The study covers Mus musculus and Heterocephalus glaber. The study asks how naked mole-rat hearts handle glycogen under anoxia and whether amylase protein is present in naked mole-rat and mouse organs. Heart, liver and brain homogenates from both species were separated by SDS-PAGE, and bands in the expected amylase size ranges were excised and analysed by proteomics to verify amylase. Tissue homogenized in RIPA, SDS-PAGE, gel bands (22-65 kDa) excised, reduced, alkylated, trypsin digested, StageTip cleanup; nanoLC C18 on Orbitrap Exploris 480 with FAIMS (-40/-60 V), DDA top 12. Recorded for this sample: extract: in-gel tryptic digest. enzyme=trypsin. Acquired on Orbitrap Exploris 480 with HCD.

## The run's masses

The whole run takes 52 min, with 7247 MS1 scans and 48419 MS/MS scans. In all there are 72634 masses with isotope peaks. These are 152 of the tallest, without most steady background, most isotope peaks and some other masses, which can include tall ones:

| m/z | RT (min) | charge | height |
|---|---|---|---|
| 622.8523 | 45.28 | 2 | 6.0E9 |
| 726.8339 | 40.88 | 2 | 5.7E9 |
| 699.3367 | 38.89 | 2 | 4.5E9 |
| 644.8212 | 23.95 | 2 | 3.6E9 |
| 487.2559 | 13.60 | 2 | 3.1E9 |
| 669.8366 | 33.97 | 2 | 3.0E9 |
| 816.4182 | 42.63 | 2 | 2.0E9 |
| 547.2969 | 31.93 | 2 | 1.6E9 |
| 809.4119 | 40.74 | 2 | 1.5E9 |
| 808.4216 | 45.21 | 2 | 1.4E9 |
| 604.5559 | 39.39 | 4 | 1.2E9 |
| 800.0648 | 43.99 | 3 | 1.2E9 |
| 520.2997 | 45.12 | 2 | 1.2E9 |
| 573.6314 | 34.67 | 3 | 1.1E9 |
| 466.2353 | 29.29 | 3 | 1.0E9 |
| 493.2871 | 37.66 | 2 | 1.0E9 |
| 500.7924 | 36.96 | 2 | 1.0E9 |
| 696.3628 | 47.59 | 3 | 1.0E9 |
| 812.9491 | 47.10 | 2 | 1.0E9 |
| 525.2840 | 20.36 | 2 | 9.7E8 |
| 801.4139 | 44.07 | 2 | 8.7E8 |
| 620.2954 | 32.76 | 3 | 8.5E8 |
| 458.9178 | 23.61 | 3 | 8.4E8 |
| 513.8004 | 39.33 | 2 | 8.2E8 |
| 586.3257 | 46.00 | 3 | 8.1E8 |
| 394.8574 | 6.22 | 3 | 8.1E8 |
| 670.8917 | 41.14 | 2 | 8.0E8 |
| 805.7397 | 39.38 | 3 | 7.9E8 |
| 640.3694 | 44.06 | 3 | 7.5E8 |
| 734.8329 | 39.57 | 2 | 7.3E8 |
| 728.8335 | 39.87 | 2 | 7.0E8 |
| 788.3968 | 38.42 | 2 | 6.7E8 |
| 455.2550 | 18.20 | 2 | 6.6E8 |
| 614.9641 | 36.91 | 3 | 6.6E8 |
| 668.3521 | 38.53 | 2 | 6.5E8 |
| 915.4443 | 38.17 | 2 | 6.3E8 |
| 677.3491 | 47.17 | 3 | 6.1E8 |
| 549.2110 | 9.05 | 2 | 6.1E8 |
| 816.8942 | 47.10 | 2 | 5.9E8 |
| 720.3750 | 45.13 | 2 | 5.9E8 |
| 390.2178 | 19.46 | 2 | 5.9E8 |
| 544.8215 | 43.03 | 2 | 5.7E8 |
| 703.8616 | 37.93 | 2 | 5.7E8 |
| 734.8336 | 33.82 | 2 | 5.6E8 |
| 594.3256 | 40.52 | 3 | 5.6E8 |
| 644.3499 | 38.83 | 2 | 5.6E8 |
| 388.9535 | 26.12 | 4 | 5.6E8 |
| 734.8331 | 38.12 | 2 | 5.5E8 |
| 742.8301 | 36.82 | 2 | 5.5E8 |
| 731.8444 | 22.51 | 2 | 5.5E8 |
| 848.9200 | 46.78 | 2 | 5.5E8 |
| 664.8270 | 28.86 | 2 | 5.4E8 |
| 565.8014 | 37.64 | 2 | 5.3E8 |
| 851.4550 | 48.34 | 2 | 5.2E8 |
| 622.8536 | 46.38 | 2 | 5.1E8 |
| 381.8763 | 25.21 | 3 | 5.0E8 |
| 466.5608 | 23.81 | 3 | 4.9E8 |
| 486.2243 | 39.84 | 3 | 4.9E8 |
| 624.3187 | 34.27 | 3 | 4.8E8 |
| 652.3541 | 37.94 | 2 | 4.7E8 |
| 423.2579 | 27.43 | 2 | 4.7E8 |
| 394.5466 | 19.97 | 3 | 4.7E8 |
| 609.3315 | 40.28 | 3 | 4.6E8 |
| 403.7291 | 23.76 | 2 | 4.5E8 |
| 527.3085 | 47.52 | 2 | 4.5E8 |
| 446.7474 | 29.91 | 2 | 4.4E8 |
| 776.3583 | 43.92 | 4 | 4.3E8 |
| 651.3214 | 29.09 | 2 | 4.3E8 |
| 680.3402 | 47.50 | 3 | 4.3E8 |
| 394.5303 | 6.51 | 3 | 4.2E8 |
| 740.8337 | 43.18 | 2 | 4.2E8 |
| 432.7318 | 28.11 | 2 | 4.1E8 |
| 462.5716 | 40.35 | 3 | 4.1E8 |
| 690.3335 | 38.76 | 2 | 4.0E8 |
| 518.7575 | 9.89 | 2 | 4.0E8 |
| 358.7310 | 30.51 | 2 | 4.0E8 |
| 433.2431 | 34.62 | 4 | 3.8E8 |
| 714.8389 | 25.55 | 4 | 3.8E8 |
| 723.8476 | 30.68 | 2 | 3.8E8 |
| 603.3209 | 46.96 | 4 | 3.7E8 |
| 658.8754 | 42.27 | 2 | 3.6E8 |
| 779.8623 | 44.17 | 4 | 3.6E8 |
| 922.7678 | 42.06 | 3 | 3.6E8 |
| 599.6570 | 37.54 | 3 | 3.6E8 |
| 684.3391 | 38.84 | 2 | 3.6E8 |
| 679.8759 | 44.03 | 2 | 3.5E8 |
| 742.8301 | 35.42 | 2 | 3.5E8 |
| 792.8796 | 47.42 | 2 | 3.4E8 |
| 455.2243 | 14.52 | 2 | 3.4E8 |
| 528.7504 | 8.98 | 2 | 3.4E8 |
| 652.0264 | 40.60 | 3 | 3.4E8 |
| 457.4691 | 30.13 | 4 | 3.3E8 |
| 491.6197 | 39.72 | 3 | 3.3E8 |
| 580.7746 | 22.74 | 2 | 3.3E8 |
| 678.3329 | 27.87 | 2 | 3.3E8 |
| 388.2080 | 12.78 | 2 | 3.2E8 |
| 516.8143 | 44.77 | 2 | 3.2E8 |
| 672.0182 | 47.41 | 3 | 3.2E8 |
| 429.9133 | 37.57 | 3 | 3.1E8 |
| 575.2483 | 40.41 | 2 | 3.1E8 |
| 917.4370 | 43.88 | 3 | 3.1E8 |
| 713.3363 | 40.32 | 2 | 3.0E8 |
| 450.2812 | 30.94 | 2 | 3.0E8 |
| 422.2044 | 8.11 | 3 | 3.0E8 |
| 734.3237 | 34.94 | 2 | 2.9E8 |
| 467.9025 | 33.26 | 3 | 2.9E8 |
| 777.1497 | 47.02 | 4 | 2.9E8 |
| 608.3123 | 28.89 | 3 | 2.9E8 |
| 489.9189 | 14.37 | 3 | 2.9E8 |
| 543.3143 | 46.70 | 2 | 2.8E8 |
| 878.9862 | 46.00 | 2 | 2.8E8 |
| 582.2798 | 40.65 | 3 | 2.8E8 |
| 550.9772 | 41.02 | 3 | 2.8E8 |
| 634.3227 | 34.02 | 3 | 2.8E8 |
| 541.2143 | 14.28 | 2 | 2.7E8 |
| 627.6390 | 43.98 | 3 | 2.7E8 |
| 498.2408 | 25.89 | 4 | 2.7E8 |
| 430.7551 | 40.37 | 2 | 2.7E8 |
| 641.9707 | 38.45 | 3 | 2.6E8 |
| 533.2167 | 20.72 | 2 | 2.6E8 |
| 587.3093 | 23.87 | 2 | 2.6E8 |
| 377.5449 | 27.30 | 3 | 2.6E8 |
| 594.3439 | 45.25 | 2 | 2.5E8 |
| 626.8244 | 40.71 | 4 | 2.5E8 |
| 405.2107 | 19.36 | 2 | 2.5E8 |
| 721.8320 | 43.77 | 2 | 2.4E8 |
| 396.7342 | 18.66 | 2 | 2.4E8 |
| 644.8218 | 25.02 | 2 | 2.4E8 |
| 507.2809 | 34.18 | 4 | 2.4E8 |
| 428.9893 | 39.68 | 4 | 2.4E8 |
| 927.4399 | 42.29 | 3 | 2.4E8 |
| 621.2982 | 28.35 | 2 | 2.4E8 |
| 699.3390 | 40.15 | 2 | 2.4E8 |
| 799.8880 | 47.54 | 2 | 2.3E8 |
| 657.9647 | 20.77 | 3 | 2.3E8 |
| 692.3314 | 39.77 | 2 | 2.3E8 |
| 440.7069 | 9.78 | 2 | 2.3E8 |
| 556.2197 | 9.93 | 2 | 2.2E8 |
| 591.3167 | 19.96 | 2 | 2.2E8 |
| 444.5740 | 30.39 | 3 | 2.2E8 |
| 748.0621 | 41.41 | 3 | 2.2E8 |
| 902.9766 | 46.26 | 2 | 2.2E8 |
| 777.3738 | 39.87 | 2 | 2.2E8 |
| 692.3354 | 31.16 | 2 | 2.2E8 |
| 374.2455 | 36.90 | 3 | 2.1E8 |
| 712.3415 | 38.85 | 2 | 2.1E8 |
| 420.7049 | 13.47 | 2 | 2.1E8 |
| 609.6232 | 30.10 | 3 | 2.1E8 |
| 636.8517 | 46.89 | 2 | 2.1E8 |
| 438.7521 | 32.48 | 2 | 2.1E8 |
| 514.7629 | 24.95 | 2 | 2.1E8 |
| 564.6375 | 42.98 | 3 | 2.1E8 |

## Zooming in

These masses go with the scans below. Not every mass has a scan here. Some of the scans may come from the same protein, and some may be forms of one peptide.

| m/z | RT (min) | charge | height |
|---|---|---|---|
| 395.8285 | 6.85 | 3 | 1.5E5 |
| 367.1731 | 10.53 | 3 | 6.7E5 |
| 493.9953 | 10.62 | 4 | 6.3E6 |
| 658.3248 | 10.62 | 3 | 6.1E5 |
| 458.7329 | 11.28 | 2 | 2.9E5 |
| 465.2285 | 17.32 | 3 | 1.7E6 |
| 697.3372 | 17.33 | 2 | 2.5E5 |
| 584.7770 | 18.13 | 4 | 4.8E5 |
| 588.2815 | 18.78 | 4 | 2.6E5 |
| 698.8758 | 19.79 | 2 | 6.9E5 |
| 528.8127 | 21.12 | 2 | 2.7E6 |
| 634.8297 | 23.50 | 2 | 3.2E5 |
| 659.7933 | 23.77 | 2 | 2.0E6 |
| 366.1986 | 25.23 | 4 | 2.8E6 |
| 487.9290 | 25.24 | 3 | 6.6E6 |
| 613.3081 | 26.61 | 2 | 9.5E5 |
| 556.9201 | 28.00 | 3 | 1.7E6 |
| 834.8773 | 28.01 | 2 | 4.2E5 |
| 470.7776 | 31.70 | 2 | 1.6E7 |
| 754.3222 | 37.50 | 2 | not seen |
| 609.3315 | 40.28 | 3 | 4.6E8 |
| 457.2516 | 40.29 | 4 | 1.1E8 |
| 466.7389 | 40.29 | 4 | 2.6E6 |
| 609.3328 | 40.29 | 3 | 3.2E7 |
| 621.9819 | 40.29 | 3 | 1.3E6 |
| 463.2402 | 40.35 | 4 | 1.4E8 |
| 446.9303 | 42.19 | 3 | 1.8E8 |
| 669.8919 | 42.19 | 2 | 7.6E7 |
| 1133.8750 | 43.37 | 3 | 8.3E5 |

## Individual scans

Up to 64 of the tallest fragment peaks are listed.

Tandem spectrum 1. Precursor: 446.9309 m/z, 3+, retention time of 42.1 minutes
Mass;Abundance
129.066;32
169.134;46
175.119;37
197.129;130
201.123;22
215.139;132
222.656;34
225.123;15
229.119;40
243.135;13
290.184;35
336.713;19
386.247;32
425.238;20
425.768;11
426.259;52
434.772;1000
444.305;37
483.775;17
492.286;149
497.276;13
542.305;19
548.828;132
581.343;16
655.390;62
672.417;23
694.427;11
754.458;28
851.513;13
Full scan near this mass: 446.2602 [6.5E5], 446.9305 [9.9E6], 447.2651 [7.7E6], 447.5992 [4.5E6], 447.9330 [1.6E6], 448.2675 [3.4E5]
Identified fragments: 175.119 is y1, 444.305 is y3, 222.656 is y3(2+), 672.417 is y5, 336.713 is y5(2+), 386.247 is y6(2+), 434.772 is y7(2+), 492.286 is y8(2+), 548.828 is y9(2+), 243.135 is b2, 542.305 is y4-NH3, 655.390 is y5-NH3, 754.458 is y6-NH3, 851.513 is y7-NH3, 425.768 is y7-H2O(2+), 426.259 is y7-NH3(2+), 483.775 is y8-NH3(2+), 225.123 is b2-H2O, 215.139 is a2, 169.134 is int. PV-CO, 197.129 is int. PV, 201.123 is int. ID-CO, 229.119 is int. ID, 425.238 is int. IDPV, 581.343 is int. PVLDR, 694.427 is int. PVLDRI
Sequences that fit:
#1 EIIDPVLDRIR (high)

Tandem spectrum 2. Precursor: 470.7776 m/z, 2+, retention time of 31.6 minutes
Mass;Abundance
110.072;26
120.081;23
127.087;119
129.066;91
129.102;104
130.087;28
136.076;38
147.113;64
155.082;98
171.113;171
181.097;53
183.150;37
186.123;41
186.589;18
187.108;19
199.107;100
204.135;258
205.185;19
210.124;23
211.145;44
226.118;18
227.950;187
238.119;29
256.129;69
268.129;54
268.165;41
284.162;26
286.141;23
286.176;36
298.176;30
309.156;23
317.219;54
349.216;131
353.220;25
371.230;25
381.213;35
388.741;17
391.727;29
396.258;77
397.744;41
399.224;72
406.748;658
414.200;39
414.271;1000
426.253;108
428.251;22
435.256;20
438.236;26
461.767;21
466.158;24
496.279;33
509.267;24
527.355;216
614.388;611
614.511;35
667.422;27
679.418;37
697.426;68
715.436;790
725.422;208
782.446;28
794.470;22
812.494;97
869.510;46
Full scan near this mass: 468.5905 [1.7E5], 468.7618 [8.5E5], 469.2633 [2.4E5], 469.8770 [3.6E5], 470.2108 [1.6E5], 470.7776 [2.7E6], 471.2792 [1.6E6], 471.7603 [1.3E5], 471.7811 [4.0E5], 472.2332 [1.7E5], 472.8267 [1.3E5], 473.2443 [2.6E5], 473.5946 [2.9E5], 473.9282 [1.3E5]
Identified fragments: 147.113 is y1, 204.135 is y2, 317.219 is y3, 414.271 is y4, 527.355 is y5, 614.388 is y6, 715.436 is y7, 812.494 is y8, 406.748 is y8(2+), 869.510 is y9, 435.256 is y9(2+), 129.066 is b2, 226.118 is b3, 414.200 is b5, 129.102 is y1-H2O, 130.087 is y1-NH3, 186.123 is y2-H2O, 187.108 is y2-NH3, 396.258 is y4-H2O, 697.426 is y7-H2O, 349.216 is y7-H2O(2+), 794.470 is y8-H2O, 397.744 is y8-H2O(2+), 426.253 is y9-H2O(2+), 309.156 is b4-H2O, 509.267 is b6-H2O, 127.087 is int. GP-CO, 155.082 is int. GP, 171.113 is int. LG, 181.097 is int. PT-H2O, 183.150 is int. LP-CO, 199.107 is int. PT, 211.145 is int. LP, 238.119 is int. GPT-H2O, 256.129 is int. GPT, 268.129 is int. PTS-H2O, 268.165 is int. PLG, 286.141 is int. PTS, 298.176 is int. SLP, 399.224 is int. PTSL, 496.279 is int. PTSLP
Sequences that fit:
#1 AGPTSLPLGK (high)

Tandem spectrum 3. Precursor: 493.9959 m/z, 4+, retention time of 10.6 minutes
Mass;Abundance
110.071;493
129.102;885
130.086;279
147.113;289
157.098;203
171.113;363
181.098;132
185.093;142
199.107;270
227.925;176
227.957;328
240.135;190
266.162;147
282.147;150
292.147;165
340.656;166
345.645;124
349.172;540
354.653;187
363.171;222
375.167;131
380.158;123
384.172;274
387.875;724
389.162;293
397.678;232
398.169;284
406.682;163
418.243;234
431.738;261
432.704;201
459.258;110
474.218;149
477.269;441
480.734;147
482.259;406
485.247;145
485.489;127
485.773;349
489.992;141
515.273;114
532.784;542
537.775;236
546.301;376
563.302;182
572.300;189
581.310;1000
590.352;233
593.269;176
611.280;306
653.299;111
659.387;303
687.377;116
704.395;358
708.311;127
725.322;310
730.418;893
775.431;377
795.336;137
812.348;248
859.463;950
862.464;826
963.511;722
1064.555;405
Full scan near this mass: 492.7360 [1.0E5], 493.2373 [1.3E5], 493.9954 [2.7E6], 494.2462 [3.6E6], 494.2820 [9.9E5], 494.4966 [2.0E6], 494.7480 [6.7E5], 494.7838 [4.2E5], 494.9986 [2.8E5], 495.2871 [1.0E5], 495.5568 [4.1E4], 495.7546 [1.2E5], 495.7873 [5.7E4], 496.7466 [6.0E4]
Identified fragments: 147.113 is y1, 349.172 is y3, 477.269 is y4, 590.352 is y5, 704.395 is y6, 775.431 is y7, 862.464 is y8, 431.738 is y8(2+), 963.511 is y9, 482.259 is y9(2+), 1064.555 is y10, 532.784 is y10(2+), 581.310 is y11(2+), 387.875 is y11(3+), 266.162 is b2, 611.280 is b5, 725.322 is b6, 812.348 is b7, 406.682 is b7(2+), 129.102 is y1-H2O, 130.086 is y1-NH3, 459.258 is y4-H2O, 572.300 is y11-H2O(2+), 593.269 is b5-H2O, 354.653 is b6-NH3(2+), 795.336 is b7-NH3, 397.678 is b7-H2O(2+), 398.169 is b7-NH3(2+), 157.098 is int. SP-CO, 171.113 is int. PT-CO, 181.098 is int. PT-H2O, 185.093 is int. SP, 199.107 is int. PT, 474.218 is int. KDTE, 110.071 is immonium H
Sequences that fit:
#1 HKDTENSPTTSANLKSDK (high)

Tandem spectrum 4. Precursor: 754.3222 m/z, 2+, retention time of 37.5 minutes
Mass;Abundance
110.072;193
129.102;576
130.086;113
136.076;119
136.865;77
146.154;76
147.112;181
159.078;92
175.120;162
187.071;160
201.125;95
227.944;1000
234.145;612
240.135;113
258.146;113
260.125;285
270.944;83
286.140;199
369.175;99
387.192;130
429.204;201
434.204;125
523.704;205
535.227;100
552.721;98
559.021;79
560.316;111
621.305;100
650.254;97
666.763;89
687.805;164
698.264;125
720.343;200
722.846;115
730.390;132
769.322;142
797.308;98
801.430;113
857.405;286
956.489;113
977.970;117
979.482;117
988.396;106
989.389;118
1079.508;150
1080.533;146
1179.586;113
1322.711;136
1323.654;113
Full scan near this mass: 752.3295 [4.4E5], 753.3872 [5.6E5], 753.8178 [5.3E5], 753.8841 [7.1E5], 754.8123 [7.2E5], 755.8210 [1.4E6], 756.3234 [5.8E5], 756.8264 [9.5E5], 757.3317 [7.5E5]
Identified fragments: nothing assigned
Sequences that fit: not identified

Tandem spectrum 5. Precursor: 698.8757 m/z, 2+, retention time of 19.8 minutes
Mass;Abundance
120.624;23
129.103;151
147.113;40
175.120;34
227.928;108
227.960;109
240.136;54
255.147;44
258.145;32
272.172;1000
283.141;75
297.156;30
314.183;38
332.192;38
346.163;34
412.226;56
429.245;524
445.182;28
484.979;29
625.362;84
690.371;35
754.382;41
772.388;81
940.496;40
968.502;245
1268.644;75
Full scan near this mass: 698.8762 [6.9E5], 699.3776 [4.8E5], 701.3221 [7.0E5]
Identified fragments: 147.113 is y1, 332.192 is y3, 429.245 is y4, 625.362 is y6, 1268.644 is y12, 314.183 is b3, 772.388 is b7, 968.502 is b9, 129.103 is y1-H2O, 258.145 is y2-NH3, 412.226 is y4-NH3, 297.156 is b3-NH3, 754.382 is b7-H2O, 690.371 is p-NH3(2+), 283.141 is int. PGQ
Sequences that fit:
#1 KGQESIEPVPGQK (low)
#2 KGQESLEPVPGQK (low)

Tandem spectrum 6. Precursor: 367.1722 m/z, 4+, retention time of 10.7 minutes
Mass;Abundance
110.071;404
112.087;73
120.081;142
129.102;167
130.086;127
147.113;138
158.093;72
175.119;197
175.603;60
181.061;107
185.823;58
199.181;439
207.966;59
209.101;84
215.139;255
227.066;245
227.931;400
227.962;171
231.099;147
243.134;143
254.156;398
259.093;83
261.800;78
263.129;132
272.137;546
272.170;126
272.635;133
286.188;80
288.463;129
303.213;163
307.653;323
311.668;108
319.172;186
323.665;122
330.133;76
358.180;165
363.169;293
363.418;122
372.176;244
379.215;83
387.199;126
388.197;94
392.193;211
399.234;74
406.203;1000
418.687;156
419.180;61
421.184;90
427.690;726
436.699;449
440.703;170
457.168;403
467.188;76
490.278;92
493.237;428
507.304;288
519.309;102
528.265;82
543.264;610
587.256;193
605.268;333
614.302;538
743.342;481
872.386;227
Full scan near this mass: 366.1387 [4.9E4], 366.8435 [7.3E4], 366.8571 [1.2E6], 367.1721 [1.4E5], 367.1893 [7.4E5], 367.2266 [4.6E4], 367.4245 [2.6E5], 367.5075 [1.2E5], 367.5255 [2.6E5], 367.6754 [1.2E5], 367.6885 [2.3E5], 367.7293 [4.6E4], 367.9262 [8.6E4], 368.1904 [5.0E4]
Identified fragments: 175.119 is y1, 319.172 is y3, 406.203 is y4, 543.264 is y5, 272.137 is y5(2+), 418.687 is b8(2+), 158.093 is y1-NH3, 388.197 is y4-H2O, 263.129 is y5-H2O(2+), 110.071 is immonium H, 112.087 is immonium R-NH3
Sequences that fit:
#1 HHRSSSGSSHSGSR (fairly high)

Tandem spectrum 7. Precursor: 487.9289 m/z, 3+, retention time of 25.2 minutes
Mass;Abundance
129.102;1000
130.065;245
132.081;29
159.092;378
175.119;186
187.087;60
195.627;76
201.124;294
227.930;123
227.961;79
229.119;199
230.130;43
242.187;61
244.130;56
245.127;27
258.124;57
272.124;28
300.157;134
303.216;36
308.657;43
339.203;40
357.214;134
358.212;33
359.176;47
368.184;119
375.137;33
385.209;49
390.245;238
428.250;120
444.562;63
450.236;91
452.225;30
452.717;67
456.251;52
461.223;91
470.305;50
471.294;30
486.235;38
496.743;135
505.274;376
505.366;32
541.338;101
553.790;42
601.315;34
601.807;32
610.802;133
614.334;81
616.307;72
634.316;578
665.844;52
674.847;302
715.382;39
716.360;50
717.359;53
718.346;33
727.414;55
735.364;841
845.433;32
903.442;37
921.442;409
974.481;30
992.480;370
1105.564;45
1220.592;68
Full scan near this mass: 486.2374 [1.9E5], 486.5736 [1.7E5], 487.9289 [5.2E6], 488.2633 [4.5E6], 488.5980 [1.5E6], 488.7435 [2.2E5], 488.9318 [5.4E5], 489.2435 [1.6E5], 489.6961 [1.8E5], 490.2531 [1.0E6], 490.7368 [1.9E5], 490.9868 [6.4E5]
Identified fragments: 175.119 is y1, 303.216 is y2, 390.245 is y3, 195.627 is y3(2+), 505.274 is y4, 634.316 is y5, 735.364 is y6, 368.184 is y6(2+), 921.442 is y7, 461.223 is y7(2+), 992.480 is y8, 496.743 is y8(2+), 1105.564 is y9, 1220.592 is y10, 610.802 is y10(2+), 674.847 is y11(2+), 450.236 is y11(3+), 242.187 is b2, 357.214 is b3, 541.338 is b5, 727.414 is b6, 616.307 is y5-H2O, 308.657 is y5-H2O(2+), 717.359 is y6-H2O, 452.225 is y7-H2O(2+), 665.844 is y11-H2O(2+), 339.203 is b3-H2O, 201.124 is int. DI-CO, 229.119 is int. DI, 230.130 is int. AW-CO, 244.130 is int. KD, 258.124 is int. AW, 300.157 is int. DIA, 428.250 is int. KDIA, 486.235 is int. DIAW, 159.092 is immonium W
Sequences that fit:
#1 IKDIAWTEDSKR (high)

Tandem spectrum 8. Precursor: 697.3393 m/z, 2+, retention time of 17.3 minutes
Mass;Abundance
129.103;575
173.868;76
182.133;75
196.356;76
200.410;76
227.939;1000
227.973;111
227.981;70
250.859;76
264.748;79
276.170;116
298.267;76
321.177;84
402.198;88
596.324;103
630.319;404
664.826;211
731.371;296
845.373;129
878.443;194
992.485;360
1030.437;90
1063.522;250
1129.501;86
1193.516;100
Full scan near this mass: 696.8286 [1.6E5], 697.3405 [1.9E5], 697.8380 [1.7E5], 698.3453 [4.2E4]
Identified fragments: 276.170 is y2, 630.319 is y5, 731.371 is y6, 878.443 is y7, 992.485 is y8, 1063.522 is y9, 402.198 is b4
Sequences that fit:
#1 SDKANFTPQETR (high)

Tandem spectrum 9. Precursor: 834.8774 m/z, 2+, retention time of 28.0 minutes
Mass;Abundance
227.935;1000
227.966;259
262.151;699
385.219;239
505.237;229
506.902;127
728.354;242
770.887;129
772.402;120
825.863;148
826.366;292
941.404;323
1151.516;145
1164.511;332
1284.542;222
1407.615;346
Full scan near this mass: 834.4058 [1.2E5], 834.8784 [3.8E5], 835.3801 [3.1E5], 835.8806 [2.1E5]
Identified fragments: 262.151 is y2, 505.237 is y4, 941.404 is y8, 1284.542 is y11, 385.219 is b3, 728.354 is b6, 1164.511 is b10, 1407.615 is b12, 825.863 is p-H2O(2+), 826.366 is p-NH3(2+)
Sequences that fit:
#1 RLDVEDSSFDQDSR (fairly high)

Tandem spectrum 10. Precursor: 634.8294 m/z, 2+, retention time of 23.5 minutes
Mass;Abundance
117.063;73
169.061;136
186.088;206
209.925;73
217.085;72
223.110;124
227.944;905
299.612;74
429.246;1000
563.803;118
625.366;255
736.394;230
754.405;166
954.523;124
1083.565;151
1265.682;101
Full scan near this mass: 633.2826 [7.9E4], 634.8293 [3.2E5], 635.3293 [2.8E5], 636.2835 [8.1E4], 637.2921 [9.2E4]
Identified fragments: 429.246 is y4, 625.366 is y6, 754.405 is y7, 954.523 is y9, 1083.565 is y10, 186.088 is b2, 736.394 is y7-H2O, 169.061 is b2-NH3
Sequences that fit:
#1 GQESIEPVPGQK (low)
#2 GQESLEPVPGQK (low)

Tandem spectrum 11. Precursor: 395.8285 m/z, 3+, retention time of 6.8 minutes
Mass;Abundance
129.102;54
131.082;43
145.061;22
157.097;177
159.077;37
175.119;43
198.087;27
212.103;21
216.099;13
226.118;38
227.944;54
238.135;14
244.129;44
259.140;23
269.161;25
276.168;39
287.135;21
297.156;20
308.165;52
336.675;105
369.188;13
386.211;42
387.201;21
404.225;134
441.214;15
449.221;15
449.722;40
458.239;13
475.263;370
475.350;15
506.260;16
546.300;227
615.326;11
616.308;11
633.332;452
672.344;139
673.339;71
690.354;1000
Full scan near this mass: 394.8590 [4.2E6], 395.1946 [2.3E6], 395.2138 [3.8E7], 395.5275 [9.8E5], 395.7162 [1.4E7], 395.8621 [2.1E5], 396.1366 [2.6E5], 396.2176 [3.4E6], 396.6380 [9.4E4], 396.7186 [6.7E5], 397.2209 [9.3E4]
Identified fragments: nothing assigned
Sequences that fit: unassigned
A peptide near this m/z would explain some peaks: VGSAAQTR (2+, m/z 395.21): 157.097 is b2, 175.119 is y1, 244.129 is b3, 276.168 is y2, 404.225 is y3, 475.263 is y4, 546.300 is y5, 633.332 is y6, 690.354 is y7

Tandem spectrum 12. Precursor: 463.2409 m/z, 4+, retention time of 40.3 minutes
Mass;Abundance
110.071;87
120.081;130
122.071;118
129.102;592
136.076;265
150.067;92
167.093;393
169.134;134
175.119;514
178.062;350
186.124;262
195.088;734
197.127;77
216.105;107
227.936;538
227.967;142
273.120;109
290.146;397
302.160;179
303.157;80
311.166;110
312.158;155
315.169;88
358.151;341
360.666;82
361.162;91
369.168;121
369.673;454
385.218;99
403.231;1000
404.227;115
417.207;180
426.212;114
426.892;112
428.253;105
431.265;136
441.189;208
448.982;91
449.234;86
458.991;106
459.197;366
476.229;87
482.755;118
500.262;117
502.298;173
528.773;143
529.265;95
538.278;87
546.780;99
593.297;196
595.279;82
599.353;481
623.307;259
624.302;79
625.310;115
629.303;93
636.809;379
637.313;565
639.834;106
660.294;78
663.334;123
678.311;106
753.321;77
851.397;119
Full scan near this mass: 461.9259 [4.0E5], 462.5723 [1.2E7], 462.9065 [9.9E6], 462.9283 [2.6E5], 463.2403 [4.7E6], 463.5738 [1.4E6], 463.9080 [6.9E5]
Identified fragments: 175.119 is y1, 290.146 is y2, 403.231 is y3, 502.298 is y4, 599.353 is y5, 369.673 is y6(2+), 426.212 is y7(2+), 482.755 is y8(2+), 639.834 is y11(2+), 426.892 is y11(3+), 448.982 is y15(4+), 195.088 is b2, 358.151 is b3, 459.197 is b4, 629.303 is b6, 500.262 is b9(2+), 273.120 is y2-NH3, 385.218 is y3-H2O, 360.666 is y6-H2O(2+), 361.162 is y6-NH3(2+), 417.207 is y7-H2O(2+), 538.278 is y9-H2O(2+), 441.189 is b4-H2O, 167.093 is a2, 169.134 is int. PV-CO, 186.124 is int. GK, 197.127 is int. PV, 428.253 is int. IGKE, 110.071 is immonium H, 136.076 is immonium Y, 449.234 is y15(4+) 13C
Sequences that fit:
#1 GHYTIGKEIIDPVLDR plus an aluminium ion in place of three protons (+23.958 Da), site not determined (fairly high)

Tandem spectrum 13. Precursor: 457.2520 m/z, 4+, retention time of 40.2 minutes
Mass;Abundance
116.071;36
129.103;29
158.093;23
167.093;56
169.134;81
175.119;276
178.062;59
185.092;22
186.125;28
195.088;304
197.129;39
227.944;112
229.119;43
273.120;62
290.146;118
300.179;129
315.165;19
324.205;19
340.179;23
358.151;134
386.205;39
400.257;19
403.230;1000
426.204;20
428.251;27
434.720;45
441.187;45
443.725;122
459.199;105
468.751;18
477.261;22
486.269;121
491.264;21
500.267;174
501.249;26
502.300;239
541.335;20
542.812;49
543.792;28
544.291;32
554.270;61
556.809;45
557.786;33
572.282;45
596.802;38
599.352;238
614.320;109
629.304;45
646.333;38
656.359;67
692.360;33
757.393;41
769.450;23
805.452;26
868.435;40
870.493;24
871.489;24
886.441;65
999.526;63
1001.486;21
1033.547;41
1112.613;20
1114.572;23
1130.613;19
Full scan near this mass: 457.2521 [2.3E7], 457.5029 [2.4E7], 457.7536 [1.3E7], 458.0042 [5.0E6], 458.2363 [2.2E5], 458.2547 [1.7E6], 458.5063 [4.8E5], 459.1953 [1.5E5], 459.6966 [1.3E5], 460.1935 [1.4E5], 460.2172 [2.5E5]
Relative to scan 12, this peptide measures about 23.96 Da lighter. Shared peaks include that scan's b4, b6, b9(2+), y1, y2, y3, y4 and y5.
Identified fragments: 175.119 is y1, 290.146 is y2, 403.230 is y3, 502.300 is y4, 599.352 is y5, 300.179 is y5(2+), 195.088 is b2, 358.151 is b3, 459.199 is b4, 572.282 is b5, 629.304 is b6, 757.393 is b7, 886.441 is b8, 443.725 is b8(2+), 999.526 is b9, 500.267 is b9(2+), 1112.613 is b10, 556.809 is b10(2+), 614.320 is b11(2+), 158.093 is y1-NH3, 273.120 is y2-NH3, 386.205 is y3-NH3, 441.187 is b4-H2O, 554.270 is b5-H2O, 868.435 is b8-H2O, 434.720 is b8-H2O(2+), 491.264 is b9-H2O(2+), 167.093 is a2, 544.291 is a5, 169.134 is int. PV-CO, 186.125 is int. GK, 197.129 is int. PV, 229.119 is int. ID, 315.165 is int. GKE, 400.257 is int. TIGK, 428.251 is int. IGKE
Sequences that fit:
#1 GHYTIGKEIIDPVLDR (high)

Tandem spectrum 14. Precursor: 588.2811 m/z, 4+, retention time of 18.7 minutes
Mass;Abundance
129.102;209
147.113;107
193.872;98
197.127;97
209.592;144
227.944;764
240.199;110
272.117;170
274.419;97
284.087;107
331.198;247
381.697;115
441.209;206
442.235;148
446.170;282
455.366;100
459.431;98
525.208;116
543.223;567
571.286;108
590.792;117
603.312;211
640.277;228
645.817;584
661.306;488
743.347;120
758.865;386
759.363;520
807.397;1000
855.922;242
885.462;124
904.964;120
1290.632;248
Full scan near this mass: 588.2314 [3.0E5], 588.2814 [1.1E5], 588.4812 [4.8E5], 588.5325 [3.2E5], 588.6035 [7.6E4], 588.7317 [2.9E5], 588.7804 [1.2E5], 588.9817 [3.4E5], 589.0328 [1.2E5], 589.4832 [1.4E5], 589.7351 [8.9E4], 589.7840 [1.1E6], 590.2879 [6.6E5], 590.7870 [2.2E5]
Identified fragments: 147.113 is y1, 1290.632 is y12, 645.817 is y12(2+), 758.865 is y14(2+), 807.397 is y15(2+), 855.922 is y16(2+), 446.170 is b4, 543.223 is b5, 640.277 is b6, 129.102 is y1-H2O, 525.208 is b5-H2O, 759.363 is y14(2+) 13C
Sequences that fit:
#1 SC[Propionamide]SPPPPPPEPTSEGRDSGKEK (very low)

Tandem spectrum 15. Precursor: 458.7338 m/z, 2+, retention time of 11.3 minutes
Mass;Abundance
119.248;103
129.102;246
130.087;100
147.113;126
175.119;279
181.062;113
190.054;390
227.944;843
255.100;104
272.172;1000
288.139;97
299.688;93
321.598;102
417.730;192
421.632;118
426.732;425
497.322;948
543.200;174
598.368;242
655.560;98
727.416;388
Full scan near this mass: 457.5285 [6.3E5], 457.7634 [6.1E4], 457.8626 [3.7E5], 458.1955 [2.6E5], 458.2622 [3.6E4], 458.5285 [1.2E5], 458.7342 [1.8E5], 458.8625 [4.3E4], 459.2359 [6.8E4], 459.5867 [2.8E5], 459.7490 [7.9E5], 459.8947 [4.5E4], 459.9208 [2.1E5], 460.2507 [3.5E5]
Identified fragments: 175.119 is y1, 272.172 is y2, 497.322 is y4, 598.368 is y5, 299.688 is y5(2+), 727.416 is y6, 190.054 is b1, 255.100 is b2-CH4SO, 426.732 is p-CH4SO(2+)
Sequences that fit:
#1 [Acetyl]-M[Oxidation]ETPKPR (high)

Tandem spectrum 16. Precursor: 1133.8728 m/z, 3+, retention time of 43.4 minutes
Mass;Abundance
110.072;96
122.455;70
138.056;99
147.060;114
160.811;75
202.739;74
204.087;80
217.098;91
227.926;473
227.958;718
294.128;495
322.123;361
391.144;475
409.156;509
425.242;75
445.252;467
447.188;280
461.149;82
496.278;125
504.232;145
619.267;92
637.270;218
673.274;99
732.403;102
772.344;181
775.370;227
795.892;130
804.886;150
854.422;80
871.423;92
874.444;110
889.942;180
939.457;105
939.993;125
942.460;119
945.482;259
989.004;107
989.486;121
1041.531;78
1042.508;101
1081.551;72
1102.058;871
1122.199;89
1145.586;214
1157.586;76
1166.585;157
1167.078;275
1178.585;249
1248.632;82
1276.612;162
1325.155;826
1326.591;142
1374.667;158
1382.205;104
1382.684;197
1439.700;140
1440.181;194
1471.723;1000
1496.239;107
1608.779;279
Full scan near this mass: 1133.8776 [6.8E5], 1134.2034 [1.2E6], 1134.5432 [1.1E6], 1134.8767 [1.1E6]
Identified fragments: 445.252 is y4, 775.370 is y8, 874.444 is y9, 945.482 is y10, 1145.586 is y12, 1374.667 is y15, 1471.723 is y16, 1608.779 is y17, 804.886 is y17(2+), 854.422 is y18(2+), 889.942 is y19(2+), 989.004 is y21(2+), 1102.058 is y23(2+), 1166.585 is y24(2+), 1276.612 is y26(2+), 1325.155 is y27(2+), 1439.700 is y29(2+), 1496.239 is y30(2+), 322.123 is b2, 409.156 is b3, 637.270 is b5, 795.892 is y17-H2O(2+), 1157.586 is y24-H2O(2+), 391.144 is b3-H2O, 504.232 is b4-H2O, 619.267 is b5-H2O, 147.060 is a1, 294.128 is a2, 425.242 is int. PEVV, 447.188 is int. PGYE, 496.278 is int. PEVVA, 110.072 is immonium H, 1167.078 is y24(2+) 13C
Sequences that fit:
#1 C[Propionamide]FSIDNPGYEPEVVAVHPGGDTVAVGGTDGNVR (medium)

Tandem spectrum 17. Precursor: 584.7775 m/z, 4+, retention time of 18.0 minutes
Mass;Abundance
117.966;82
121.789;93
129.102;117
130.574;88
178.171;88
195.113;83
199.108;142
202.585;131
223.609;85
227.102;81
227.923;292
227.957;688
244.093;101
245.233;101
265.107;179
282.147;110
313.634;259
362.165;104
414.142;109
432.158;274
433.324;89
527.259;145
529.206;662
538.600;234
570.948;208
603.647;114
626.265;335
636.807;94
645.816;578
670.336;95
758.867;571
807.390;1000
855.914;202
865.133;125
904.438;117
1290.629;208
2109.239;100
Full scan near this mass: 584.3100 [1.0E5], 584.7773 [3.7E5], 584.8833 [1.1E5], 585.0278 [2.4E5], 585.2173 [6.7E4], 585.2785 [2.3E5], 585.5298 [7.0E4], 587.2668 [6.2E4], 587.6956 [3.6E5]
Identified fragments: 1290.629 is y12, 645.816 is y12(2+), 758.867 is y14(2+), 807.390 is y15(2+), 538.600 is y15(3+), 855.914 is y16(2+), 570.948 is y16(3+), 904.438 is y17(2+), 432.158 is b4, 529.206 is b5, 626.265 is b6, 129.102 is y1-H2O, 636.807 is y12-H2O(2+), 414.142 is b4-H2O, 195.113 is int. PP, 199.108 is int. PT, 227.102 is int. PE, 282.147 is int. SPP
Sequences that fit:
#1 SC[Carbamidomethyl]SPPPPPPEPTSEGRDSGKEK (fairly high)

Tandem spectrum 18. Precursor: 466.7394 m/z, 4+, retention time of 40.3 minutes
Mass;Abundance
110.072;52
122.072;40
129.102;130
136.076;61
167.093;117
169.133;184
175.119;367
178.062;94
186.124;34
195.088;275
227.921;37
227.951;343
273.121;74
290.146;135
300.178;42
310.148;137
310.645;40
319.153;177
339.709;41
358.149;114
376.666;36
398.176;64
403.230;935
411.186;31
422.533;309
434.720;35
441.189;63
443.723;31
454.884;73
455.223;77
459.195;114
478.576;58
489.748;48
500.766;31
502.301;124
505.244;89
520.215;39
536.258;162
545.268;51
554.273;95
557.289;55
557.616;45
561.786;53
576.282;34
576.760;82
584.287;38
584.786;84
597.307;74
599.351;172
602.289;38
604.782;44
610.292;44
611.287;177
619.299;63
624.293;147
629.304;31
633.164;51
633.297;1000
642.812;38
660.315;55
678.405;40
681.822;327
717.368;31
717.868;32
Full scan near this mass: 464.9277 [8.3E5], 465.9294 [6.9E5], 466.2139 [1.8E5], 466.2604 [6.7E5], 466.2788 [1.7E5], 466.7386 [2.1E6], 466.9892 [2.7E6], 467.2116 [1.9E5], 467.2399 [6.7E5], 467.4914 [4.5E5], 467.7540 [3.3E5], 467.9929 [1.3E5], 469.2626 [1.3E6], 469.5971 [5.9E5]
Compared with scan 13, the neutral mass is about 37.95 Da heavier. Shared peaks include scan 13's b6, b8(2+), y1, y2, y3, y4, y5 and y5(2+). Shifted by that mass, divided by the ion's charge: that scan's b11(2+) to 633.297.
Identified fragments: 175.119 is y1, 290.146 is y2, 403.230 is y3, 502.301 is y4, 599.351 is y5, 300.178 is y5(2+), 376.666 is y6(2+), 489.748 is y8(2+), 554.273 is y9(2+), 557.289 is y14(3+), 195.088 is b2, 358.149 is b3, 459.195 is b4, 629.304 is b6, 443.723 is b8(2+), 633.297 is b11(2+), 422.533 is b11(3+), 681.822 is b12(2+), 454.884 is b12(3+), 273.121 is y2-NH3, 545.268 is y9-H2O(2+), 441.189 is b4-H2O, 434.720 is b8-H2O(2+), 624.293 is b11-H2O(2+), 167.093 is a2, 186.124 is int. GK, 110.072 is immonium H, 136.076 is immonium Y, 455.223 is b12(3+) 13C
Sequences that fit:
#1 GHYTIGKEIIDPVLDR plus a calcium ion in place of two protons (+37.947 Da), site not determined (fairly high)

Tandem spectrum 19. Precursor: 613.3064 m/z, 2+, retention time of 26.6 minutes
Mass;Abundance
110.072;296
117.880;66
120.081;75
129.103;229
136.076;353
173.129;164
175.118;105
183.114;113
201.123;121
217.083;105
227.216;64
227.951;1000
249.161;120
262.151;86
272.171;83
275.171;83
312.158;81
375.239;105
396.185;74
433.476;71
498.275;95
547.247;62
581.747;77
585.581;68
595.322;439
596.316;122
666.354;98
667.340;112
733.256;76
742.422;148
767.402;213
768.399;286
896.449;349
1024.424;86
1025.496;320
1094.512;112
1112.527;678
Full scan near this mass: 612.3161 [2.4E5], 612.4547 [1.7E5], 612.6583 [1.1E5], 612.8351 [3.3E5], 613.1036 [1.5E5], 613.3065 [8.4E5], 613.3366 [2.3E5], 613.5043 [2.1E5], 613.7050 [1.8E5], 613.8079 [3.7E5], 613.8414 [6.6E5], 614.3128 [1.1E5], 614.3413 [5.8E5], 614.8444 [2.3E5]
Identified fragments: 175.118 is y1, 768.399 is y6, 896.449 is y7, 1025.496 is y8, 1112.527 is y9, 201.123 is b2, 1094.512 is y9-H2O, 183.114 is b2-H2O, 312.158 is b3-H2O, 173.129 is a2, 120.081 is immonium F
Sequences that fit:
#1 ISEQFMAMLR (fairly high)

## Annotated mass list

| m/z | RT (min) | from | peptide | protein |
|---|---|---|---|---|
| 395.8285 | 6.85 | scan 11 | not assigned | - |
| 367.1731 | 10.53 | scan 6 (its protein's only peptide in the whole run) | HHRSSSGSSHSGSR | ZRANB2 (rests on one peptide) |
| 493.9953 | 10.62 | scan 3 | HKDTENSPTTSANLKSDK | Bcas1 |
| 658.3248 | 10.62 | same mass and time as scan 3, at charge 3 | HKDTENSPTTSANLKSDK | Bcas1 |
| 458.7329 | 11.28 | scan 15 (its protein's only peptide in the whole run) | [Acetyl]-M[Oxidation]ETPKPR | Irf3 (rests on one peptide) |
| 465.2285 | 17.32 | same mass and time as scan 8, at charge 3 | SDKANFTPQETR | Bcas1 |
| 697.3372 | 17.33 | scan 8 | SDKANFTPQETR | Bcas1 |
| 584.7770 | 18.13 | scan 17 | SC[Carbamidomethyl]SPPPPPPEPTSEGRDSGKEK | Bcas1 |
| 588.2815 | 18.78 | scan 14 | SC[Propionamide]SPPPPPPEPTSEGRDSGKEK (only a guess) | Bcas1, if the peptide is right |
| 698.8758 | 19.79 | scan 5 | KGQESIEPVPGQK (I or L uncertain) | EIF2B3 |
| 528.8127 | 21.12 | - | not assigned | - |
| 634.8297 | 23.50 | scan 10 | GQESIEPVPGQK (I or L uncertain) | EIF2B3 |
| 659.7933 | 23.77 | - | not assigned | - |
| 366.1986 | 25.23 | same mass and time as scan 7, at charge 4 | IKDIAWTEDSKR | Wdr1 |
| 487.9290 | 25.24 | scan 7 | IKDIAWTEDSKR | Wdr1 |
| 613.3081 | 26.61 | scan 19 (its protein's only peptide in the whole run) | ISEQFMAMLR | Tubb6 (rests on one peptide) |
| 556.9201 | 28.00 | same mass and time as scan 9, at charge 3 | RLDVEDSSFDQDSR | Ablim2 |
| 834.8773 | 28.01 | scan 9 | RLDVEDSSFDQDSR | Ablim2 |
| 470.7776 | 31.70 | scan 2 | AGPTSLPLGK | Bcas1 |
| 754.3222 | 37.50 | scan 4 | not assigned | - |
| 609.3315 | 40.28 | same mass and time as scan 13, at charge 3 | GHYTIGKEIIDPVLDR | Tuba4a |
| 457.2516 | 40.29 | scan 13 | GHYTIGKEIIDPVLDR | Tuba4a |
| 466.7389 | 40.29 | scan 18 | GHYTIGKEIIDPVLDR with a calcium ion in place of two protons (+37.947 Da); the site is not settled | Tuba4a |
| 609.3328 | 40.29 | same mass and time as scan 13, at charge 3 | GHYTIGKEIIDPVLDR | Tuba4a |
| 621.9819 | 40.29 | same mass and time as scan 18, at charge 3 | GHYTIGKEIIDPVLDR and a calcium ion in place of two protons (+37.947 Da), position not fixed by the fragments | Tuba4a |
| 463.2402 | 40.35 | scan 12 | GHYTIGKEIIDPVLDR, carrying an aluminium ion in place of three protons (+23.958 Da) at an undetermined site | Tuba4a |
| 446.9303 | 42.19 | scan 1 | EIIDPVLDRIR | Tuba4a |
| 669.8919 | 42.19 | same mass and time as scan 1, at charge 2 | EIIDPVLDRIR | Tuba4a |
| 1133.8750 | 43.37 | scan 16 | C[Propionamide]FSIDNPGYEPEVVAVHPGGDTVAVGGTDGNVR (uncertain) | Wdr1, if the peptide is right |

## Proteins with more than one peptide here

- Scans 1, 12, 13 and 18: 2 peptides of Tubulin alpha-4A chain (Tuba4a, P68368, Mus musculus). These scans cover residues 106-123 of its 448 residues.
- Scans 2, 3, 8 and 17: 4 peptides of Breast carcinoma-amplified sequence 1 homolog (Bcas1, Q80YN3, Mus musculus). These scans cover residues 354-380 and 388-419 of its 633 residues. Scan 14 may belong here too.
- Scans 5 and 10: 2 peptides of Translation initiation factor eIF2B subunit gamma (EIF2B3, A0A0P6JF99, Heterocephalus glaber). These scans cover residues 134-146 of its 452 residues.